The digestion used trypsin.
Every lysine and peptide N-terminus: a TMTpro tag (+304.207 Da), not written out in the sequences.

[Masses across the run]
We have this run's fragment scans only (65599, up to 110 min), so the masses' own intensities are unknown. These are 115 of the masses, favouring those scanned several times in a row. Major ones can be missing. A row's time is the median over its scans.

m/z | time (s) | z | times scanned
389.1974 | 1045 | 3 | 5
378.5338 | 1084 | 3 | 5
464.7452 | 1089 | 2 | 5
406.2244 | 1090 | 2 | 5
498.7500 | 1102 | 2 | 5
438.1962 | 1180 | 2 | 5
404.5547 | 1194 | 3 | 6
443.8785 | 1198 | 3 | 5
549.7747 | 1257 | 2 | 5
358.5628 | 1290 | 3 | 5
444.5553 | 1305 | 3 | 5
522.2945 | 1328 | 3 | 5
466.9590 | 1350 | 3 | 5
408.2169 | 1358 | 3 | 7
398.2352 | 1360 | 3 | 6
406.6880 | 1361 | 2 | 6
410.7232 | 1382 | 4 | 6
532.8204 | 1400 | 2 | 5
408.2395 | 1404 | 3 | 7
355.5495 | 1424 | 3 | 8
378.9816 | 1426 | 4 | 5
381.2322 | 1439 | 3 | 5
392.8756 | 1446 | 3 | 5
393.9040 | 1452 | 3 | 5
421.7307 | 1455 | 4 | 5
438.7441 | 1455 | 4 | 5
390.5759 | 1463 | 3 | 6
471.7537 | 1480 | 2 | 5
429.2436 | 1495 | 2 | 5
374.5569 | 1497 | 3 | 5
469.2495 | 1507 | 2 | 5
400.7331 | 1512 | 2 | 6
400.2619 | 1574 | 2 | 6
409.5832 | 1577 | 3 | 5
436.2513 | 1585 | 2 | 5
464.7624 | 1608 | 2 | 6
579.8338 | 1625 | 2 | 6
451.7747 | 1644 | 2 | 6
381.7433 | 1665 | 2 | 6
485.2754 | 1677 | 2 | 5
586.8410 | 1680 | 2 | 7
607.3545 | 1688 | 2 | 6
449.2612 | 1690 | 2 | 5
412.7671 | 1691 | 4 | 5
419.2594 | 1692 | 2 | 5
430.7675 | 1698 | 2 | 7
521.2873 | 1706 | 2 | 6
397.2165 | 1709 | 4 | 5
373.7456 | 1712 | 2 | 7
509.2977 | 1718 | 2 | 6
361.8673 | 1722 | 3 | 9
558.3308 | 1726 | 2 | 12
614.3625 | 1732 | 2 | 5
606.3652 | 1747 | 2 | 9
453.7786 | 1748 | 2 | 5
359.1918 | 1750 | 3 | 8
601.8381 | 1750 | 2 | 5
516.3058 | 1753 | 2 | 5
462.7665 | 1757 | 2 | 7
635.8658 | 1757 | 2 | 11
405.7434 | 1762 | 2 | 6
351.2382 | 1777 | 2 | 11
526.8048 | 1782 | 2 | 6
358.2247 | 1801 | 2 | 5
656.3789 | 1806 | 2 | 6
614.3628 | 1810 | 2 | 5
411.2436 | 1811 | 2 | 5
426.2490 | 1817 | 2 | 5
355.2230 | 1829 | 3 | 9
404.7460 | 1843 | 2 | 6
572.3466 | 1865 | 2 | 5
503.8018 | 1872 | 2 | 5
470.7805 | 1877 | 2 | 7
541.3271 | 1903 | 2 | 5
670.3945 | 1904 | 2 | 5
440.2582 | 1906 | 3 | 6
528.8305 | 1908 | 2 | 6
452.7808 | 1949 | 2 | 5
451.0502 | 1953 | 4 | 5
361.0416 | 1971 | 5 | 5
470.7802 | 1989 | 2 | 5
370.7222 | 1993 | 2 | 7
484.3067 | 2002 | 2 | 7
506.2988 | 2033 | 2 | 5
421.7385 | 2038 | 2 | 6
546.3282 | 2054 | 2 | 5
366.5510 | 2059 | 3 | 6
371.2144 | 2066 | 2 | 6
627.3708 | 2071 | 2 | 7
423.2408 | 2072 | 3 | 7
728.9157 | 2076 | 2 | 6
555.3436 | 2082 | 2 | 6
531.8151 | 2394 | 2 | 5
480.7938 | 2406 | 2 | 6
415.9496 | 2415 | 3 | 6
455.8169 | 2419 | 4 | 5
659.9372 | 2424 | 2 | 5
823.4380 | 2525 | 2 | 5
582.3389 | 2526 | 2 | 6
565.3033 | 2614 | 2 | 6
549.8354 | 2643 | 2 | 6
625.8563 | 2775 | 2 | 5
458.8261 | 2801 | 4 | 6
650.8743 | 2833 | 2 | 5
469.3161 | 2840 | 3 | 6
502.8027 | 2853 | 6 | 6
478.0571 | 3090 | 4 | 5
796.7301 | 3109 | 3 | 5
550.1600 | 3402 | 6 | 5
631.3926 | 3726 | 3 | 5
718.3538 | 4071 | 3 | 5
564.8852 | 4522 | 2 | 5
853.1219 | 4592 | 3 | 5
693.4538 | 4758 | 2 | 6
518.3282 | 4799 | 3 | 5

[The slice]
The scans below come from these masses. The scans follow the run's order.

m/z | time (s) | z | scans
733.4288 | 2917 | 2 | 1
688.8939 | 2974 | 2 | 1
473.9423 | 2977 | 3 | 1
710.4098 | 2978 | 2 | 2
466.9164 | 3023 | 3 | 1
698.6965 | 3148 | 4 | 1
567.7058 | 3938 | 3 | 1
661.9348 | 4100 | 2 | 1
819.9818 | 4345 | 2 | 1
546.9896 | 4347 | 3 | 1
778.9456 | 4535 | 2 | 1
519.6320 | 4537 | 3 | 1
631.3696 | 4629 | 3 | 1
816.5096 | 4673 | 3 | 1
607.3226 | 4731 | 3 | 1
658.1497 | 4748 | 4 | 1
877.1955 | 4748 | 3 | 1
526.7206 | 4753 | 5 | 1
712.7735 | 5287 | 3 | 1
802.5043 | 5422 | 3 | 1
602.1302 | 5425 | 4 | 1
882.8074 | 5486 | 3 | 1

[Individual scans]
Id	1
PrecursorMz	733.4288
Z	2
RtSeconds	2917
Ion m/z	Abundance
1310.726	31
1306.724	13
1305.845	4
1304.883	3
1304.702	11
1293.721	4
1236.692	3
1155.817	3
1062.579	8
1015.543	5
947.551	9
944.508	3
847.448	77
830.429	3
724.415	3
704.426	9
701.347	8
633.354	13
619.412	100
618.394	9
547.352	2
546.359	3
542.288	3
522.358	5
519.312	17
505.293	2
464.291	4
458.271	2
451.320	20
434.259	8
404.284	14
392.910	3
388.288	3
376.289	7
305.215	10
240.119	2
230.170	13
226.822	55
Matches:
#1 VN[+0.9840]NVDPAK	near certain
Fragment annotation:
305.215  whole tag
376.289  a1
404.284  b1
451.320  y1
519.312  b2
522.358  y2
619.412  y3
633.354  b3
830.429  b5-NH3
847.448  b5
944.508  b6
947.551  y6
1015.543  b7
1062.579  y7

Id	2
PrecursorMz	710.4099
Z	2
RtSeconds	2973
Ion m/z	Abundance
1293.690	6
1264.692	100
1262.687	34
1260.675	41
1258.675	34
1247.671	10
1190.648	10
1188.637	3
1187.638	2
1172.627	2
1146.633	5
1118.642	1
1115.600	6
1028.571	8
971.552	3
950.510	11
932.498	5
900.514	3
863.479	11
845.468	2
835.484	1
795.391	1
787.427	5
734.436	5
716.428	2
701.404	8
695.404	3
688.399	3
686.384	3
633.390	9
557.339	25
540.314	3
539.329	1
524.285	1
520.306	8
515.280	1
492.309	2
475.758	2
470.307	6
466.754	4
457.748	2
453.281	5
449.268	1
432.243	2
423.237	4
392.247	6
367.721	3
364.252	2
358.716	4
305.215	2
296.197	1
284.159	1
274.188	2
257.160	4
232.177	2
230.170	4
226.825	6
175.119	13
Matches:
#1 SGALTESPVVR	near certain
Fragment annotation:
175.119  y1
257.160  y2-NH3
274.188  y2
284.159  int. SPV
296.197  int. PVV
305.215  whole tag
364.252  a1
392.247  b1
449.268  b2
453.281  y4-NH3
470.307  y4
492.309  a3
520.306  b3
539.329  y5-H2O
540.314  y5-NH3
557.339  y5
633.390  b4
686.384  y6
701.404  precursor-H2O^2
716.428  b5-H2O
734.436  b5
787.427  y7
835.484  a6
845.468  b6-H2O
863.479  b6
900.514  y8
932.498  b7-H2O
950.510  b7
971.552  y9
1028.571  y10
1118.642  a9
1146.633  b9

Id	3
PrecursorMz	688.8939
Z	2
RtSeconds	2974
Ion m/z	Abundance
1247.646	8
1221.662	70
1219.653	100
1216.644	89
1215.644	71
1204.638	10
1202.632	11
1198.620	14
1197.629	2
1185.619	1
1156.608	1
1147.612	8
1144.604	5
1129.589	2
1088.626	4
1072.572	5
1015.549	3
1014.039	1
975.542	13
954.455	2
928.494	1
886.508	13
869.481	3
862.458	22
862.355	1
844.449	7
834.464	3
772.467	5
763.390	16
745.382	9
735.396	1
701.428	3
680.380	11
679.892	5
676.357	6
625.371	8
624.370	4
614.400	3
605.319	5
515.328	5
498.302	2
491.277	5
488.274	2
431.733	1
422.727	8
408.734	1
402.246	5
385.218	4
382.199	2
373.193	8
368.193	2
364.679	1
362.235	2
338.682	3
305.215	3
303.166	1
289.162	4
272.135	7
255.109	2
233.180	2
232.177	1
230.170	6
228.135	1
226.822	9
Matches:
#1 GENASVILNR	near certain
Fragment annotation:
272.135  y2-NH3
289.162  y2
305.215  whole tag
362.235  b1
385.218  y3-NH3
402.246  y3
491.277  b2
498.302  y4-NH3
515.328  y4
605.319  b3
614.400  y5
676.357  b4
679.892  precursor-H2O^2
680.380  precursor-NH3^2
701.428  y6
735.396  a5
745.382  b5-H2O
763.390  b5
772.467  y7
834.464  a6
844.449  b6-H2O
862.458  b6
869.481  y8-NH3
886.508  y8
975.542  b7
1015.549  y9
1088.626  b8

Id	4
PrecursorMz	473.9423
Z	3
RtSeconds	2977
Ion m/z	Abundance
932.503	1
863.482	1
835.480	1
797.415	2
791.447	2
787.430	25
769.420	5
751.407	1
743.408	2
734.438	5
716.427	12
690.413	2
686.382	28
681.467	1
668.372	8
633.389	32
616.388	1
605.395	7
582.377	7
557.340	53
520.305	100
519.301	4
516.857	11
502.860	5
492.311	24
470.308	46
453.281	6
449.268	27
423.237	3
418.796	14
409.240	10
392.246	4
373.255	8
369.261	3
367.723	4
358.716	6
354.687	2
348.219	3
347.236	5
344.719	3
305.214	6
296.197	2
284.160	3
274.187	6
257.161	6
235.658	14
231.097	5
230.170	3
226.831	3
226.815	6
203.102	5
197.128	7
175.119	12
Same neutral mass as scan 2, in a different charge state and at about the same time. Recurring here: scan 2's b5, b6, y1, y2, y4, y5, y6 and y7.
Matches:
#1 SGALTESPVVR	near certain
Fragment annotation:
175.119  y1
197.128  int. PV
203.102  int. TE-CO
231.097  int. TE
235.658  y4^2
257.161  y2-NH3
274.187  y2
284.160  int. SPV
296.197  int. PVV
305.214  whole tag
373.255  y3
392.246  b1
449.268  b2
453.281  y4-NH3
470.308  y4
492.311  a3
520.305  b3
557.340  y5
605.395  a4
633.389  b4
668.372  y6-H2O
686.382  y6
716.427  b5-H2O
734.438  b5
769.420  y7-H2O
787.430  y7
835.480  a6
863.482  b6
932.503  b7-H2O

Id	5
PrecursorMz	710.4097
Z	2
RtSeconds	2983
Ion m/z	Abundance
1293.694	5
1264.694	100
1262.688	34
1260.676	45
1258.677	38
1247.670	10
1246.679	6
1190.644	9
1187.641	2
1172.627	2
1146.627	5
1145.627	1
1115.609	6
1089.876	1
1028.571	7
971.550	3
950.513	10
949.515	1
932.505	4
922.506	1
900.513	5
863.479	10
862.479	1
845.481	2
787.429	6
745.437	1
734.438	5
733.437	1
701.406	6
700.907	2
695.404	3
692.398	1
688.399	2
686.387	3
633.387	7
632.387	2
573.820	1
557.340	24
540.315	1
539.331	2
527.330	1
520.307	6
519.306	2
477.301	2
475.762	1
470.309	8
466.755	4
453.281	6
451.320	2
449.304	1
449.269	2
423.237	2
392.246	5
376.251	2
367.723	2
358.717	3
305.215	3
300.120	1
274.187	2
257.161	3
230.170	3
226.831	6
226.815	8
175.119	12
The same neutral mass as scan 4, at another charge and at about the same time. Shared peaks include scan 4's b5, b6, y1, y2, y4, y5, y6 and y7.
Matches:
#1 SGALTESPVVR	near certain
Fragment annotation:
175.119  y1
257.161  y2-NH3
274.187  y2
305.215  whole tag
392.246  b1
449.269  b2
453.281  y4-NH3
470.309  y4
520.307  b3
539.331  y5-H2O
540.315  y5-NH3
557.340  y5
633.387  b4
686.387  y6
701.406  precursor-H2O^2
734.438  b5
787.429  y7
863.479  b6
900.513  y8
932.505  b7-H2O
950.513  b7
971.550  y9
1028.571  y10
1146.627  b9

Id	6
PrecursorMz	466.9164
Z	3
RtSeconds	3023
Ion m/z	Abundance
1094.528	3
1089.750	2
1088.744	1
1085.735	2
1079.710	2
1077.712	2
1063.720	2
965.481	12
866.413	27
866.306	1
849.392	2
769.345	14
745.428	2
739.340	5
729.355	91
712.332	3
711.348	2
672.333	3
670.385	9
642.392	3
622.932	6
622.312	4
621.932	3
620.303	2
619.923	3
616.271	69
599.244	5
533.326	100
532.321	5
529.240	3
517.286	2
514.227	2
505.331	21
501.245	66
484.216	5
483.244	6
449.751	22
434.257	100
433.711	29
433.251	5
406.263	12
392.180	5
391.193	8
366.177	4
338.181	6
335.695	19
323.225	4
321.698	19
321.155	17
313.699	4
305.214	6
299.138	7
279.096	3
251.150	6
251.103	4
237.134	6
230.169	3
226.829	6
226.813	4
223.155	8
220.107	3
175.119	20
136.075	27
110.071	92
Matches:
#1 EVHLDYYR	near certain
Fragment annotation:
110.071  imm. H
136.075  imm. Y
175.119  y1
223.155  int. HL-CO
237.134  int. VH
251.103  int. DY-CO
251.150  int. HL
279.096  int. DY
305.214  whole tag
321.155  y2-NH3
335.695  b3^2
338.181  y2
366.177  int. HLD
392.180  int. LDY
406.263  a1
433.711  y6^2
434.257  b1
449.751  b5^2
483.244  y7^2
484.216  y3-NH3
501.245  y3
505.331  a2
529.240  int. HLDY
533.326  b2
599.244  y4-NH3
616.271  y4
642.392  a3
670.385  b3
711.348  y5-H2O
712.332  y5-NH3
729.355  y5
849.392  y6-NH3
866.413  y6
965.481  y7

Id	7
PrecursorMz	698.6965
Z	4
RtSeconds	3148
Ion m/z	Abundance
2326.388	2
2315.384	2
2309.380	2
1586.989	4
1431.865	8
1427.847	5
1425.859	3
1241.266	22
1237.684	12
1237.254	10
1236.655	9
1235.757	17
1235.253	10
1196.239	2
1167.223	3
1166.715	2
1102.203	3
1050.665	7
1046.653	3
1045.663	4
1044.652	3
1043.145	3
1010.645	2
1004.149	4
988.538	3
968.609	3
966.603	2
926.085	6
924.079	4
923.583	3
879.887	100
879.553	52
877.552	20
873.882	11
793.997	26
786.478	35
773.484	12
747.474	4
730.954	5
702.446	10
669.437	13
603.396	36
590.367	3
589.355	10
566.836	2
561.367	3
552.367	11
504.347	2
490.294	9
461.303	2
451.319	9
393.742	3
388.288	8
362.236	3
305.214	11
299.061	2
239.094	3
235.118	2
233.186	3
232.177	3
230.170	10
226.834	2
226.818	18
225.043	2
Matches:
#1 GQVLAKPGTIKPHTK	near certain
Fragment annotation:
305.214  whole tag
362.236  b1
393.742  y4^2
451.319  y1
490.294  b2
552.367  y2
561.367  a3
603.396  b6^2
669.437  b11^3
702.446  b4
730.954  b9^2
747.474  b13^3
773.484  b5
786.478  y4
793.997  y9^2
1045.663  y11^2
1102.203  y12^2
1586.989  y9

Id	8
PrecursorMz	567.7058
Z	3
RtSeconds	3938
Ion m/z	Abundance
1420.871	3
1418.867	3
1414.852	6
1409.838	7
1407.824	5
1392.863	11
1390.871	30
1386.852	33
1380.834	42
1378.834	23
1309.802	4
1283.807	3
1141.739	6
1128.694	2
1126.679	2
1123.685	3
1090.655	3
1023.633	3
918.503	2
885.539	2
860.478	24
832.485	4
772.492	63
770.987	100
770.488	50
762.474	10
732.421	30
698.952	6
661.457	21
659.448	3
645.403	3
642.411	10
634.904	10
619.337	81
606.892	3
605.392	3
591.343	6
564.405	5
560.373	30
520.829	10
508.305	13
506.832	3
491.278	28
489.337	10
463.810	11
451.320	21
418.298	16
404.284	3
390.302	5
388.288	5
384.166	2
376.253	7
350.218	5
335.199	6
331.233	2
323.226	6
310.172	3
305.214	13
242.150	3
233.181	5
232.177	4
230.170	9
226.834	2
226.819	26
Matches:
#1 LAAPIRNPLK	near certain
Fragment annotation:
305.214  whole tag
331.233  y3^2
390.302  a1
418.298  b1
451.320  y1
463.810  b6^2
489.337  b2
520.829  b7^2
560.373  b3
564.405  y2
606.892  y8^2
642.411  y9^2
661.457  y3
1023.633  b7-NH3
1141.739  y7
1283.807  y9

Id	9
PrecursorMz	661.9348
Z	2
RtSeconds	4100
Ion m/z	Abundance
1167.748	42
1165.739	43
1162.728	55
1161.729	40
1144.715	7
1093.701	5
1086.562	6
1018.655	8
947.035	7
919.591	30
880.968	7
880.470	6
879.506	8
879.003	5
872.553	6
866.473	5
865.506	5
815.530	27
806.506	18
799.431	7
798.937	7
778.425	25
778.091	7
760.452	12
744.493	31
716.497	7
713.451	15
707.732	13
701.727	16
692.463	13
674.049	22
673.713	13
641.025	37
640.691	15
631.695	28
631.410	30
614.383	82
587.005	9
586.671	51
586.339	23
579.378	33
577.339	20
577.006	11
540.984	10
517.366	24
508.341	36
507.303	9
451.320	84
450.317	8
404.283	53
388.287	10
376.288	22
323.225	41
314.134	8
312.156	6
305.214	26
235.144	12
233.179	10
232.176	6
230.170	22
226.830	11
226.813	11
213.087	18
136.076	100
Matches:
#1 VLNLAGK	near certain
Fragment annotation:
305.214  whole tag
376.288  a1
404.283  b1
451.320  y1
508.341  y2
517.366  b2
579.378  y3
614.383  b3-NH3
631.410  b3
692.463  y4
716.497  a4
744.493  b4
806.506  y5
815.530  b5
872.553  b6
919.591  y6

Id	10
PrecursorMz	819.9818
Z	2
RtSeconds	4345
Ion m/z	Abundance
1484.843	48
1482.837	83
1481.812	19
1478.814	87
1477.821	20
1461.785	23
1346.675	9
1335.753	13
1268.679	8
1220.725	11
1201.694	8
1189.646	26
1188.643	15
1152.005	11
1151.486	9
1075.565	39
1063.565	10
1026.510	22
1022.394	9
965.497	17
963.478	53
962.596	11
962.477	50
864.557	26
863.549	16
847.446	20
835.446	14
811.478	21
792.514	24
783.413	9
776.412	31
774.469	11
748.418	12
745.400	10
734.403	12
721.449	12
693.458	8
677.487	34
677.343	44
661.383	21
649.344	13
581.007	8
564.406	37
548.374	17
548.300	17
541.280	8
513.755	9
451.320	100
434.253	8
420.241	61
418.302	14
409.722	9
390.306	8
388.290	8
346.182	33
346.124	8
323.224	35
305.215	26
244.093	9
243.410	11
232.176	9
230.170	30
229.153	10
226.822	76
Matches:
#1 DQEVADLLK	near certain
Fragment annotation:
305.215  whole tag
420.241  b1
451.320  y1
548.300  b2
564.406  y2
649.344  a3
677.343  b3
677.487  y3
748.418  a4
776.412  b4
792.514  y4
847.446  b5
863.549  y5
962.477  b6
963.478  b6 13C
1075.565  b7
1188.643  b8

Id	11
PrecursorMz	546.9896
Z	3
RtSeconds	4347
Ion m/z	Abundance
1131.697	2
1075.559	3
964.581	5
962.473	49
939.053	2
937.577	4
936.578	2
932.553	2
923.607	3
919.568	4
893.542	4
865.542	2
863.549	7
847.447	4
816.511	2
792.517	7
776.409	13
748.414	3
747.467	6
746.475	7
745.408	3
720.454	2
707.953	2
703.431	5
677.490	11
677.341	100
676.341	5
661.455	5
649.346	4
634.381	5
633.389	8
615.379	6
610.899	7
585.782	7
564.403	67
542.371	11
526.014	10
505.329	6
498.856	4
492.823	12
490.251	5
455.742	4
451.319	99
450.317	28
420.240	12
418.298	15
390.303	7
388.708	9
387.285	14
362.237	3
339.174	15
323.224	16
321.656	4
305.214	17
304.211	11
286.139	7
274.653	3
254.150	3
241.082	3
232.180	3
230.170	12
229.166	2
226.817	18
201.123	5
Same neutral mass as scan 10, at another charge and at about the same time. Recurring here: scan 10's b5, b6, b7, y1, y2, y3, y4 and y5.
Matches:
#1 DQEVADLLK	near certain
Fragment annotation:
286.139  int. VAD
305.214  whole tag
420.240  b1
451.319  y1
564.403  y2
649.346  a3
677.341  b3
677.490  y3
748.414  a4
776.409  b4
792.517  y4
847.447  b5
863.549  y5
962.473  b6
1075.559  b7

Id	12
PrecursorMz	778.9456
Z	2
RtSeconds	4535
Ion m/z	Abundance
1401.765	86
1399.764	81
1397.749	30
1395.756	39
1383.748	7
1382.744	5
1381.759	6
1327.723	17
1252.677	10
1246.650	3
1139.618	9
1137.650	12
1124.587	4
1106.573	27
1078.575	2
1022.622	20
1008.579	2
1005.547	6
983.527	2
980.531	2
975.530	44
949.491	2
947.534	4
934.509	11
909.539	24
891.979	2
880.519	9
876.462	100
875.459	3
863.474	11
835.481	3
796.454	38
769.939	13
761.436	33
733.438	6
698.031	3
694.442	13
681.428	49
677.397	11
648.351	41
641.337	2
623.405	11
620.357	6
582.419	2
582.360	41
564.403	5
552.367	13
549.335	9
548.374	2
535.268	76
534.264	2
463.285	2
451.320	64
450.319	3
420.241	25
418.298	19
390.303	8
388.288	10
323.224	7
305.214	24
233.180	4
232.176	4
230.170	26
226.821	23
Matches:
#1 DDIIDVMK	near certain
Fragment annotation:
305.214  whole tag
420.241  b1
451.320  y1
535.268  b2
582.360  y2
620.357  a3
648.351  b3
681.428  y3
733.438  a4
761.436  b4
769.939  precursor-H2O^2
796.454  y4
876.462  b5
909.539  y5
947.534  a6
975.530  b6
1022.622  y6
1078.575  a7
1106.573  b7
1137.650  y7

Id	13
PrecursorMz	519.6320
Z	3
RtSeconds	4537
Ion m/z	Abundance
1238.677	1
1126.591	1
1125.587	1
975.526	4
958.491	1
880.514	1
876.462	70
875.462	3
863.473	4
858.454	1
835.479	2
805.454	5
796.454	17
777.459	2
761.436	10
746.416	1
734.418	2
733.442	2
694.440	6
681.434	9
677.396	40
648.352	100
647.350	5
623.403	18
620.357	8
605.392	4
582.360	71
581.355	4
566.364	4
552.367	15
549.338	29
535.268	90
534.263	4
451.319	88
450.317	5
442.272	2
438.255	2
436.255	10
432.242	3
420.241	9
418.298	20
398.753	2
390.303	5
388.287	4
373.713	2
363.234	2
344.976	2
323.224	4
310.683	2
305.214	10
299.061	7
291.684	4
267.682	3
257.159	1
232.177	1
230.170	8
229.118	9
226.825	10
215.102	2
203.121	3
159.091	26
Same neutral mass as scan 12, at another charge and at about the same time. Recurring here: that scan's b3, b4, b5, b6, y1, y2, y3 and y4.
Matches:
#1 DDIIDVMK	near certain
Fragment annotation:
215.102  int. DV
229.118  int. DI
291.684  y2^2
305.214  whole tag
420.241  b1
451.319  y1
535.268  b2
582.360  y2
620.357  a3
648.352  b3
681.434  y3
733.442  a4
761.436  b4
796.454  y4
858.454  b5-H2O
876.462  b5
975.526  b6

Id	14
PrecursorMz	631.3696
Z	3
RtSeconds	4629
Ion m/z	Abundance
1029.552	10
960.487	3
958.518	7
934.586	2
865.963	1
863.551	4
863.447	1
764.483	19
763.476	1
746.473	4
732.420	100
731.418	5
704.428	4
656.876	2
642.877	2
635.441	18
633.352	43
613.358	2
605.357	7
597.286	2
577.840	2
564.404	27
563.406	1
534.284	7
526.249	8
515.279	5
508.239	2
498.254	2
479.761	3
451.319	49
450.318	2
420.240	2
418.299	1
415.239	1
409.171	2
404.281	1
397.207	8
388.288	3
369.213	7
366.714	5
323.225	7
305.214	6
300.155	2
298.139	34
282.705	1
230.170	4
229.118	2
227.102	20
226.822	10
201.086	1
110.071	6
Matches:
#1 DGGVVPEAVEALK	near certain
Fragment annotation:
201.086  int. EA
227.102  int. PE
229.118  int. VE
282.705  y2^2
298.139  int. PEA
300.155  int. EAV
305.214  whole tag
397.207  int. VPEA
420.240  b1
451.319  y1
526.249  int. PEAVE
534.284  b3
564.404  y2
597.286  int. PEAVEA
605.357  a4
633.352  b4
635.441  y3
704.428  a5
732.420  b5
746.473  y4-H2O
764.483  y4
863.551  y5
934.586  y6
958.518  b7
1029.552  b8

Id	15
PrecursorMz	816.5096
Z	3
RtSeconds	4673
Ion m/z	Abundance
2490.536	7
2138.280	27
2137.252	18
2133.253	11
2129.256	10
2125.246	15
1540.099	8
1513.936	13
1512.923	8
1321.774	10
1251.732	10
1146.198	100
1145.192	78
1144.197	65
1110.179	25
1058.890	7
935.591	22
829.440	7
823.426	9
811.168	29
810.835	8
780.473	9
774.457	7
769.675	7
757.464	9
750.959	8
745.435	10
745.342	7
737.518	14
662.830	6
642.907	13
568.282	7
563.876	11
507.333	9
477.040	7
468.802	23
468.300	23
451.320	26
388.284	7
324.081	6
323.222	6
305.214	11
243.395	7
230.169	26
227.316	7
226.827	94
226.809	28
Matches:
#1 KYLLASLDQSLKR	likely
#2 KYLIASLDQSLKR	long shot
Fragment annotation under the best match:
305.214  whole tag
468.300  y5^2
468.802  y5^2 13C
507.333  b3^2
563.876  b4^2
642.907  b6^2
737.518  b1
810.835  precursor-NH3^3
935.591  y5
1321.774  y9
1512.923  b8
1513.936  b8 13C

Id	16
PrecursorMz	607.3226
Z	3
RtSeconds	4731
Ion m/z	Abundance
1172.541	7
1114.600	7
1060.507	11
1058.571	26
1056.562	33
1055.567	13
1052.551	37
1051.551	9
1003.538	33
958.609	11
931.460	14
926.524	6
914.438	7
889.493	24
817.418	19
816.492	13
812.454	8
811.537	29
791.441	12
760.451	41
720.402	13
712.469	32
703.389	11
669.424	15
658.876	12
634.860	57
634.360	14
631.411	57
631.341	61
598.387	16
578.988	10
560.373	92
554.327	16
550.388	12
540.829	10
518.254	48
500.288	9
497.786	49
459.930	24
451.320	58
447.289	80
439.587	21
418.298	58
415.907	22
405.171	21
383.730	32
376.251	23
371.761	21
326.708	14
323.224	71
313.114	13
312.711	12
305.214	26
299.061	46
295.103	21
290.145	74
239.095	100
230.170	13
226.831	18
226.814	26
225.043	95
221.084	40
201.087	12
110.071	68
Matches:
#1 AAIAEENWLLDDR	near certain
Fragment annotation:
290.145  y2
305.214  whole tag
376.251  b1
405.171  y3
447.289  b2
518.254  y4
560.373  b3
631.341  y5
631.411  b4
760.451  b5
817.418  y6
889.493  b6
914.438  y7-NH3
931.460  y7
1003.538  b7
1060.507  y8

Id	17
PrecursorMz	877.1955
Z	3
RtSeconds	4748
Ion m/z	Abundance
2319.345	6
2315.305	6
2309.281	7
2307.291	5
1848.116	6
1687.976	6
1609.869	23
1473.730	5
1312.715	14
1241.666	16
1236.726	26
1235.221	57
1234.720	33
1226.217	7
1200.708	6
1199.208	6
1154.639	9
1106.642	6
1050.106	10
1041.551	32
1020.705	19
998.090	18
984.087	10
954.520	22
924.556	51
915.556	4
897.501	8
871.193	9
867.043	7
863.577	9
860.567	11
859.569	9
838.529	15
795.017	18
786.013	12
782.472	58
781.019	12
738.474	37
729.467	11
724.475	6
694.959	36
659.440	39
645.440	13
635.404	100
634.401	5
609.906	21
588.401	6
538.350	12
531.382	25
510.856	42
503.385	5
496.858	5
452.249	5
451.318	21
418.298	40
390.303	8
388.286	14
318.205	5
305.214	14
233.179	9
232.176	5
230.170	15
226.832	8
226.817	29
Matches:
#1 LIGKPTVASLSGDFPSK	near certain
Fragment annotation:
305.214  whole tag
318.205  y3^2
390.303  a1
418.298  b1
451.318  y1
503.385  a2
510.856  b4^2
531.382  b2
538.350  y2
588.401  b3
609.906  b6^2
635.404  y3
659.440  b7^2
694.959  b8^2
729.467  b9-H2O^2
738.474  b9^2
782.472  y4
786.013  b10-H2O^2
795.017  b10^2
838.529  b11^2
867.043  b12^2
871.193  precursor-H2O^3
897.501  y5
915.556  b13-H2O^2
924.556  b13^2
954.520  y6
998.090  b14^2
1020.705  b4
1041.551  y7
1050.106  y15^2
1106.642  y16^2
1154.639  y8
1241.666  y9
1312.715  y10
1609.869  y13
1848.116  b13

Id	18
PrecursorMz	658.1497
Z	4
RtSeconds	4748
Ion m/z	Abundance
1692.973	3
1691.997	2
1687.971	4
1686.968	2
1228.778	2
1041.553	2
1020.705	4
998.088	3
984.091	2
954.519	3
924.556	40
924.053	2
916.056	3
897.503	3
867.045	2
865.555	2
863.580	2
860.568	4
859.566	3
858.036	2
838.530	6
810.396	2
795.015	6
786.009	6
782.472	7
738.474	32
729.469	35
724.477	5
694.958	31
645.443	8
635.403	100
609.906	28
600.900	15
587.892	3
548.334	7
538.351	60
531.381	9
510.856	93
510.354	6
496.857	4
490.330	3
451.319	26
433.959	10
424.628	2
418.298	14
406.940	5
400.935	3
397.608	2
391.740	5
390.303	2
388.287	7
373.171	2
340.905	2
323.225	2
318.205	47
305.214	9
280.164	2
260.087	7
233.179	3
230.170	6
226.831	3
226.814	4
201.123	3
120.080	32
Same neutral mass as scan 17, in a different charge state and at about the same time. The peaks in common include that scan's y1, y2, y3, y3^2, y4, y5, y6 and y7.
Matches:
#1 LIGKPTVASLSGDFPSK	near certain
Fragment annotation:
120.080  imm. F
201.123  int. TV
260.087  int. SGD
305.214  whole tag
318.205  y3^2
373.171  int. LSGD
390.303  a1
391.740  y4^2
418.298  b1
451.319  y1
490.330  int. GK
510.856  b4^2
531.381  b2
538.351  y2
600.900  b6-H2O^2
609.906  b6^2
635.403  y3
694.958  b8^2
729.469  b9-H2O^2
738.474  b9^2
782.472  y4
786.009  b10-H2O^2
795.015  b10^2
838.530  b11^2
858.036  b12-H2O^2
867.045  b12^2
897.503  y5
924.556  b13^2
954.519  y6
998.088  b14^2
1020.705  b4
1041.553  y7

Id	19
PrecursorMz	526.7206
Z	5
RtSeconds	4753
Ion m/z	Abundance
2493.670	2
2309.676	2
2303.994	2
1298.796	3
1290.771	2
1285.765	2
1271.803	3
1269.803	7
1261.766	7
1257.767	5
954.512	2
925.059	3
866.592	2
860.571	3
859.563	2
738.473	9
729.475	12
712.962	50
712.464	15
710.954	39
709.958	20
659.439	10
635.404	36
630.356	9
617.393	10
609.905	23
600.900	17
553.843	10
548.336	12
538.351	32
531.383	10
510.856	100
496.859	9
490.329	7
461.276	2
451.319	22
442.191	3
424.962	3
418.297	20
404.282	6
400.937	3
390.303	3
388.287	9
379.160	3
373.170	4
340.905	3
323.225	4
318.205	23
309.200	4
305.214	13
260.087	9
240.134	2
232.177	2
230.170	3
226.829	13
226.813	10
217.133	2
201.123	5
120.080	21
Same neutral mass as scan 17, in a different charge state and at about the same time. The peaks in common include scan 17's b6^2, b7^2, b9^2, y1, y2, y3, y3^2 and y6.
Matches:
#1 LIGKPTVASLSGDFPSK	near certain
Fragment annotation:
120.080  imm. F
201.123  int. TV
260.087  int. SGD
305.214  whole tag
309.200  y3-H2O^2
318.205  y3^2
373.170  int. LSGD
390.303  a1
418.297  b1
451.319  y1
490.329  int. GK
510.856  b4^2
531.383  b2
538.351  y2
600.900  b6-H2O^2
609.905  b6^2
617.393  y3-H2O
635.404  y3
659.439  b7^2
729.475  b9-H2O^2
738.473  b9^2
954.512  y6

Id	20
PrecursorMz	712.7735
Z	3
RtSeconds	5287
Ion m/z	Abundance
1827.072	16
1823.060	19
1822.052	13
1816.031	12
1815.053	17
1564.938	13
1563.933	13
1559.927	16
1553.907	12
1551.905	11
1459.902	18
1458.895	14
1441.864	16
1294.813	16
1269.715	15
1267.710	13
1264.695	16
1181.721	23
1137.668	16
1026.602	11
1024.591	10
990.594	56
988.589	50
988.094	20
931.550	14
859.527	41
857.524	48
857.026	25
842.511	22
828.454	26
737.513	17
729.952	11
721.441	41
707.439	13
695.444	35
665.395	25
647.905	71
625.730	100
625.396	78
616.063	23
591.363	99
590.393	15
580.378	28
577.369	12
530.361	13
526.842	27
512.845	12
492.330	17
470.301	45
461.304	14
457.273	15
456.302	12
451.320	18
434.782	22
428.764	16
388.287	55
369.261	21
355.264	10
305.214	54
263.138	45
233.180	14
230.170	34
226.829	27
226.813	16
Matches:
#1 KMALELFKPF	near certain
Fragment annotation:
263.138  y2
305.214  whole tag
369.261  b1^2
434.782  b2^2
470.301  b3^2
526.842  b4^2
591.363  b5^2
647.905  b6^2
695.444  y3
721.441  b7^2
737.513  b1
842.511  y4
1181.721  b5
1294.813  b6
1441.864  b7

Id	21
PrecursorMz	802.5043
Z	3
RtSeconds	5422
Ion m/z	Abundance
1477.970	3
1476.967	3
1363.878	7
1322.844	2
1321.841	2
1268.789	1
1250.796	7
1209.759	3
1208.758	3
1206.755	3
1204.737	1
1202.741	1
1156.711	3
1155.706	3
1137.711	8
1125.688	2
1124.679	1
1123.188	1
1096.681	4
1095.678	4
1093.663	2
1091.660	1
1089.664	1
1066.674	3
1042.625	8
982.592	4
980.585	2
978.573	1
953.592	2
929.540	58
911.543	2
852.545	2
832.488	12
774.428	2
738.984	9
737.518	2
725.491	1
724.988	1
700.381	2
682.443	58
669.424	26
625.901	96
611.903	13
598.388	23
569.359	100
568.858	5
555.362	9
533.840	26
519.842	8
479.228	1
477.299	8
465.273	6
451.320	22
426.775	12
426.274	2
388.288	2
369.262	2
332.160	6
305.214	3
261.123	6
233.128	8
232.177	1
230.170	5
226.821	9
Matches:
#1 KDTLAILLPYAFK	near certain
Fragment annotation:
233.128  int. PY-CO
261.123  int. PY
305.214  whole tag
332.160  int. PYA
369.262  b1^2
426.775  b2^2
451.320  y1
465.273  y5^2
477.299  b3^2
479.228  int. PYAF
533.840  b4^2
569.359  b5^2
598.388  y2
625.901  b6^2
669.424  y3
682.443  b7^2
737.518  b1
738.984  b8^2
832.488  y4
852.545  b2
929.540  y5
953.592  b3
1042.625  y6
1066.674  b4
1137.711  b5
1155.706  y7
1156.711  y7 13C
1250.796  b6
1268.789  y8
1363.878  b7
1476.967  b8
1477.970  b8 13C

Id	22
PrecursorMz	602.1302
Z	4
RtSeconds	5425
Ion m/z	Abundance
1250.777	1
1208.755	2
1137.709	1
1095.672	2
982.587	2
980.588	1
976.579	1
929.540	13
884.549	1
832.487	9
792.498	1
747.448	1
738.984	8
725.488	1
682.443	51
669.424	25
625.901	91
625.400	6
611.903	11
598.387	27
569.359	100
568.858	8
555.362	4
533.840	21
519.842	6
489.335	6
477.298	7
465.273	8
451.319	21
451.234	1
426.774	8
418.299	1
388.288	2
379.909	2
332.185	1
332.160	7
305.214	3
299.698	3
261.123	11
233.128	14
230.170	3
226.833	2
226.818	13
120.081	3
The same neutral mass as scan 21, in a different charge state and at about the same time. Shared peaks include that scan's b7^2, b8^2, y1, y2, y3, y4, y5 and y5^2.
Matches:
#1 KDTLAILLPYAFK	near certain
Fragment annotation:
120.081  imm. F
233.128  int. PY-CO
261.123  int. PY
299.698  y2^2
305.214  whole tag
332.160  int. PYA
426.774  b2^2
451.319  y1
465.273  y5^2
477.298  b3^2
533.840  b4^2
569.359  b5^2
598.387  y2
625.901  b6^2
669.424  y3
682.443  b7^2
738.984  b8^2
832.487  y4
929.540  y5
1137.709  b5

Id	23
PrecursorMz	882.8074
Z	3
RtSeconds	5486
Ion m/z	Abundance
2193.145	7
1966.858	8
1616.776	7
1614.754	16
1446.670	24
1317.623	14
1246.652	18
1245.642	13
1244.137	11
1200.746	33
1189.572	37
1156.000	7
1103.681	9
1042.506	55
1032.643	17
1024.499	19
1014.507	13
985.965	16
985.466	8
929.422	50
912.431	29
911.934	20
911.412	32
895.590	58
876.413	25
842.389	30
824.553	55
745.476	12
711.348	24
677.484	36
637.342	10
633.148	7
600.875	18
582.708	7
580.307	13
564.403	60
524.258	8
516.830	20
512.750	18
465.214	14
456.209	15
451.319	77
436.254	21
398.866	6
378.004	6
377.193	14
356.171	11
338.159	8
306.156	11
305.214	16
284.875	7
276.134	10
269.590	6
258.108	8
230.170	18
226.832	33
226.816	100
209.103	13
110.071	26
Matches:
#1 MGSMMSLFQEPAHAFLIK	near certain
Fragment annotation:
110.071  imm. H
209.103  int. AH
258.108  int. QE
276.134  int. FQ
305.214  whole tag
306.156  int. PAH
356.171  int. HAF
377.193  int. PAHA
436.254  b1
451.319  y1
516.830  y6^2
524.258  int. PAHAF
564.403  y2
580.307  b3
600.875  y8^2
637.342  int. PAHAFL
677.484  y3
711.348  b4
824.553  y4
842.389  b5
876.413  b13^2
895.590  y5
911.412  b6-H2O
911.934  b14^2
912.431  b14^2 13C
929.422  b6
985.466  b15^2
985.965  b15^2 13C
1014.507  a7
1024.499  b7-H2O
1032.643  y6
1042.506  b7
1103.681  y7
1189.572  b8
1200.746  y8
1317.623  b9
1446.670  b10
1614.754  b12
2193.145  y17-H2O

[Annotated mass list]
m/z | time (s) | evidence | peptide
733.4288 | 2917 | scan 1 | VN[+0.9840]NVDPAK
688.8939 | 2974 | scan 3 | GENASVILNR
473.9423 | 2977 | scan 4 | SGALTESPVVR
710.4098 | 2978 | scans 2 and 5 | SGALTESPVVR
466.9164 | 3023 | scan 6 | EVHLDYYR
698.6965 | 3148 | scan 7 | GQVLAKPGTIKPHTK
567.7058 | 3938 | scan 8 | LAAPIRNPLK
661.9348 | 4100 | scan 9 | VLNLAGK
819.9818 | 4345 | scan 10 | DQEVADLLK
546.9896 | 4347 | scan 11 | DQEVADLLK
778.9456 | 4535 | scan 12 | DDIIDVMK
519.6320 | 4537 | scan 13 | DDIIDVMK
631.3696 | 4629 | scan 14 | DGGVVPEAVEALK
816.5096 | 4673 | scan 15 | KYLLASLDQSLKR (I or L uncertain)
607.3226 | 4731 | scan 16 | AAIAEENWLLDDR
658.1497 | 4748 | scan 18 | LIGKPTVASLSGDFPSK
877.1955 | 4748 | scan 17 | LIGKPTVASLSGDFPSK
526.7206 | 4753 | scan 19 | LIGKPTVASLSGDFPSK
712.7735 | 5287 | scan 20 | KMALELFKPF
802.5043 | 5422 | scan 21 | KDTLAILLPYAFK
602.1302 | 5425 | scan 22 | KDTLAILLPYAFK
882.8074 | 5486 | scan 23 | MGSMMSLFQEPAHAFLIK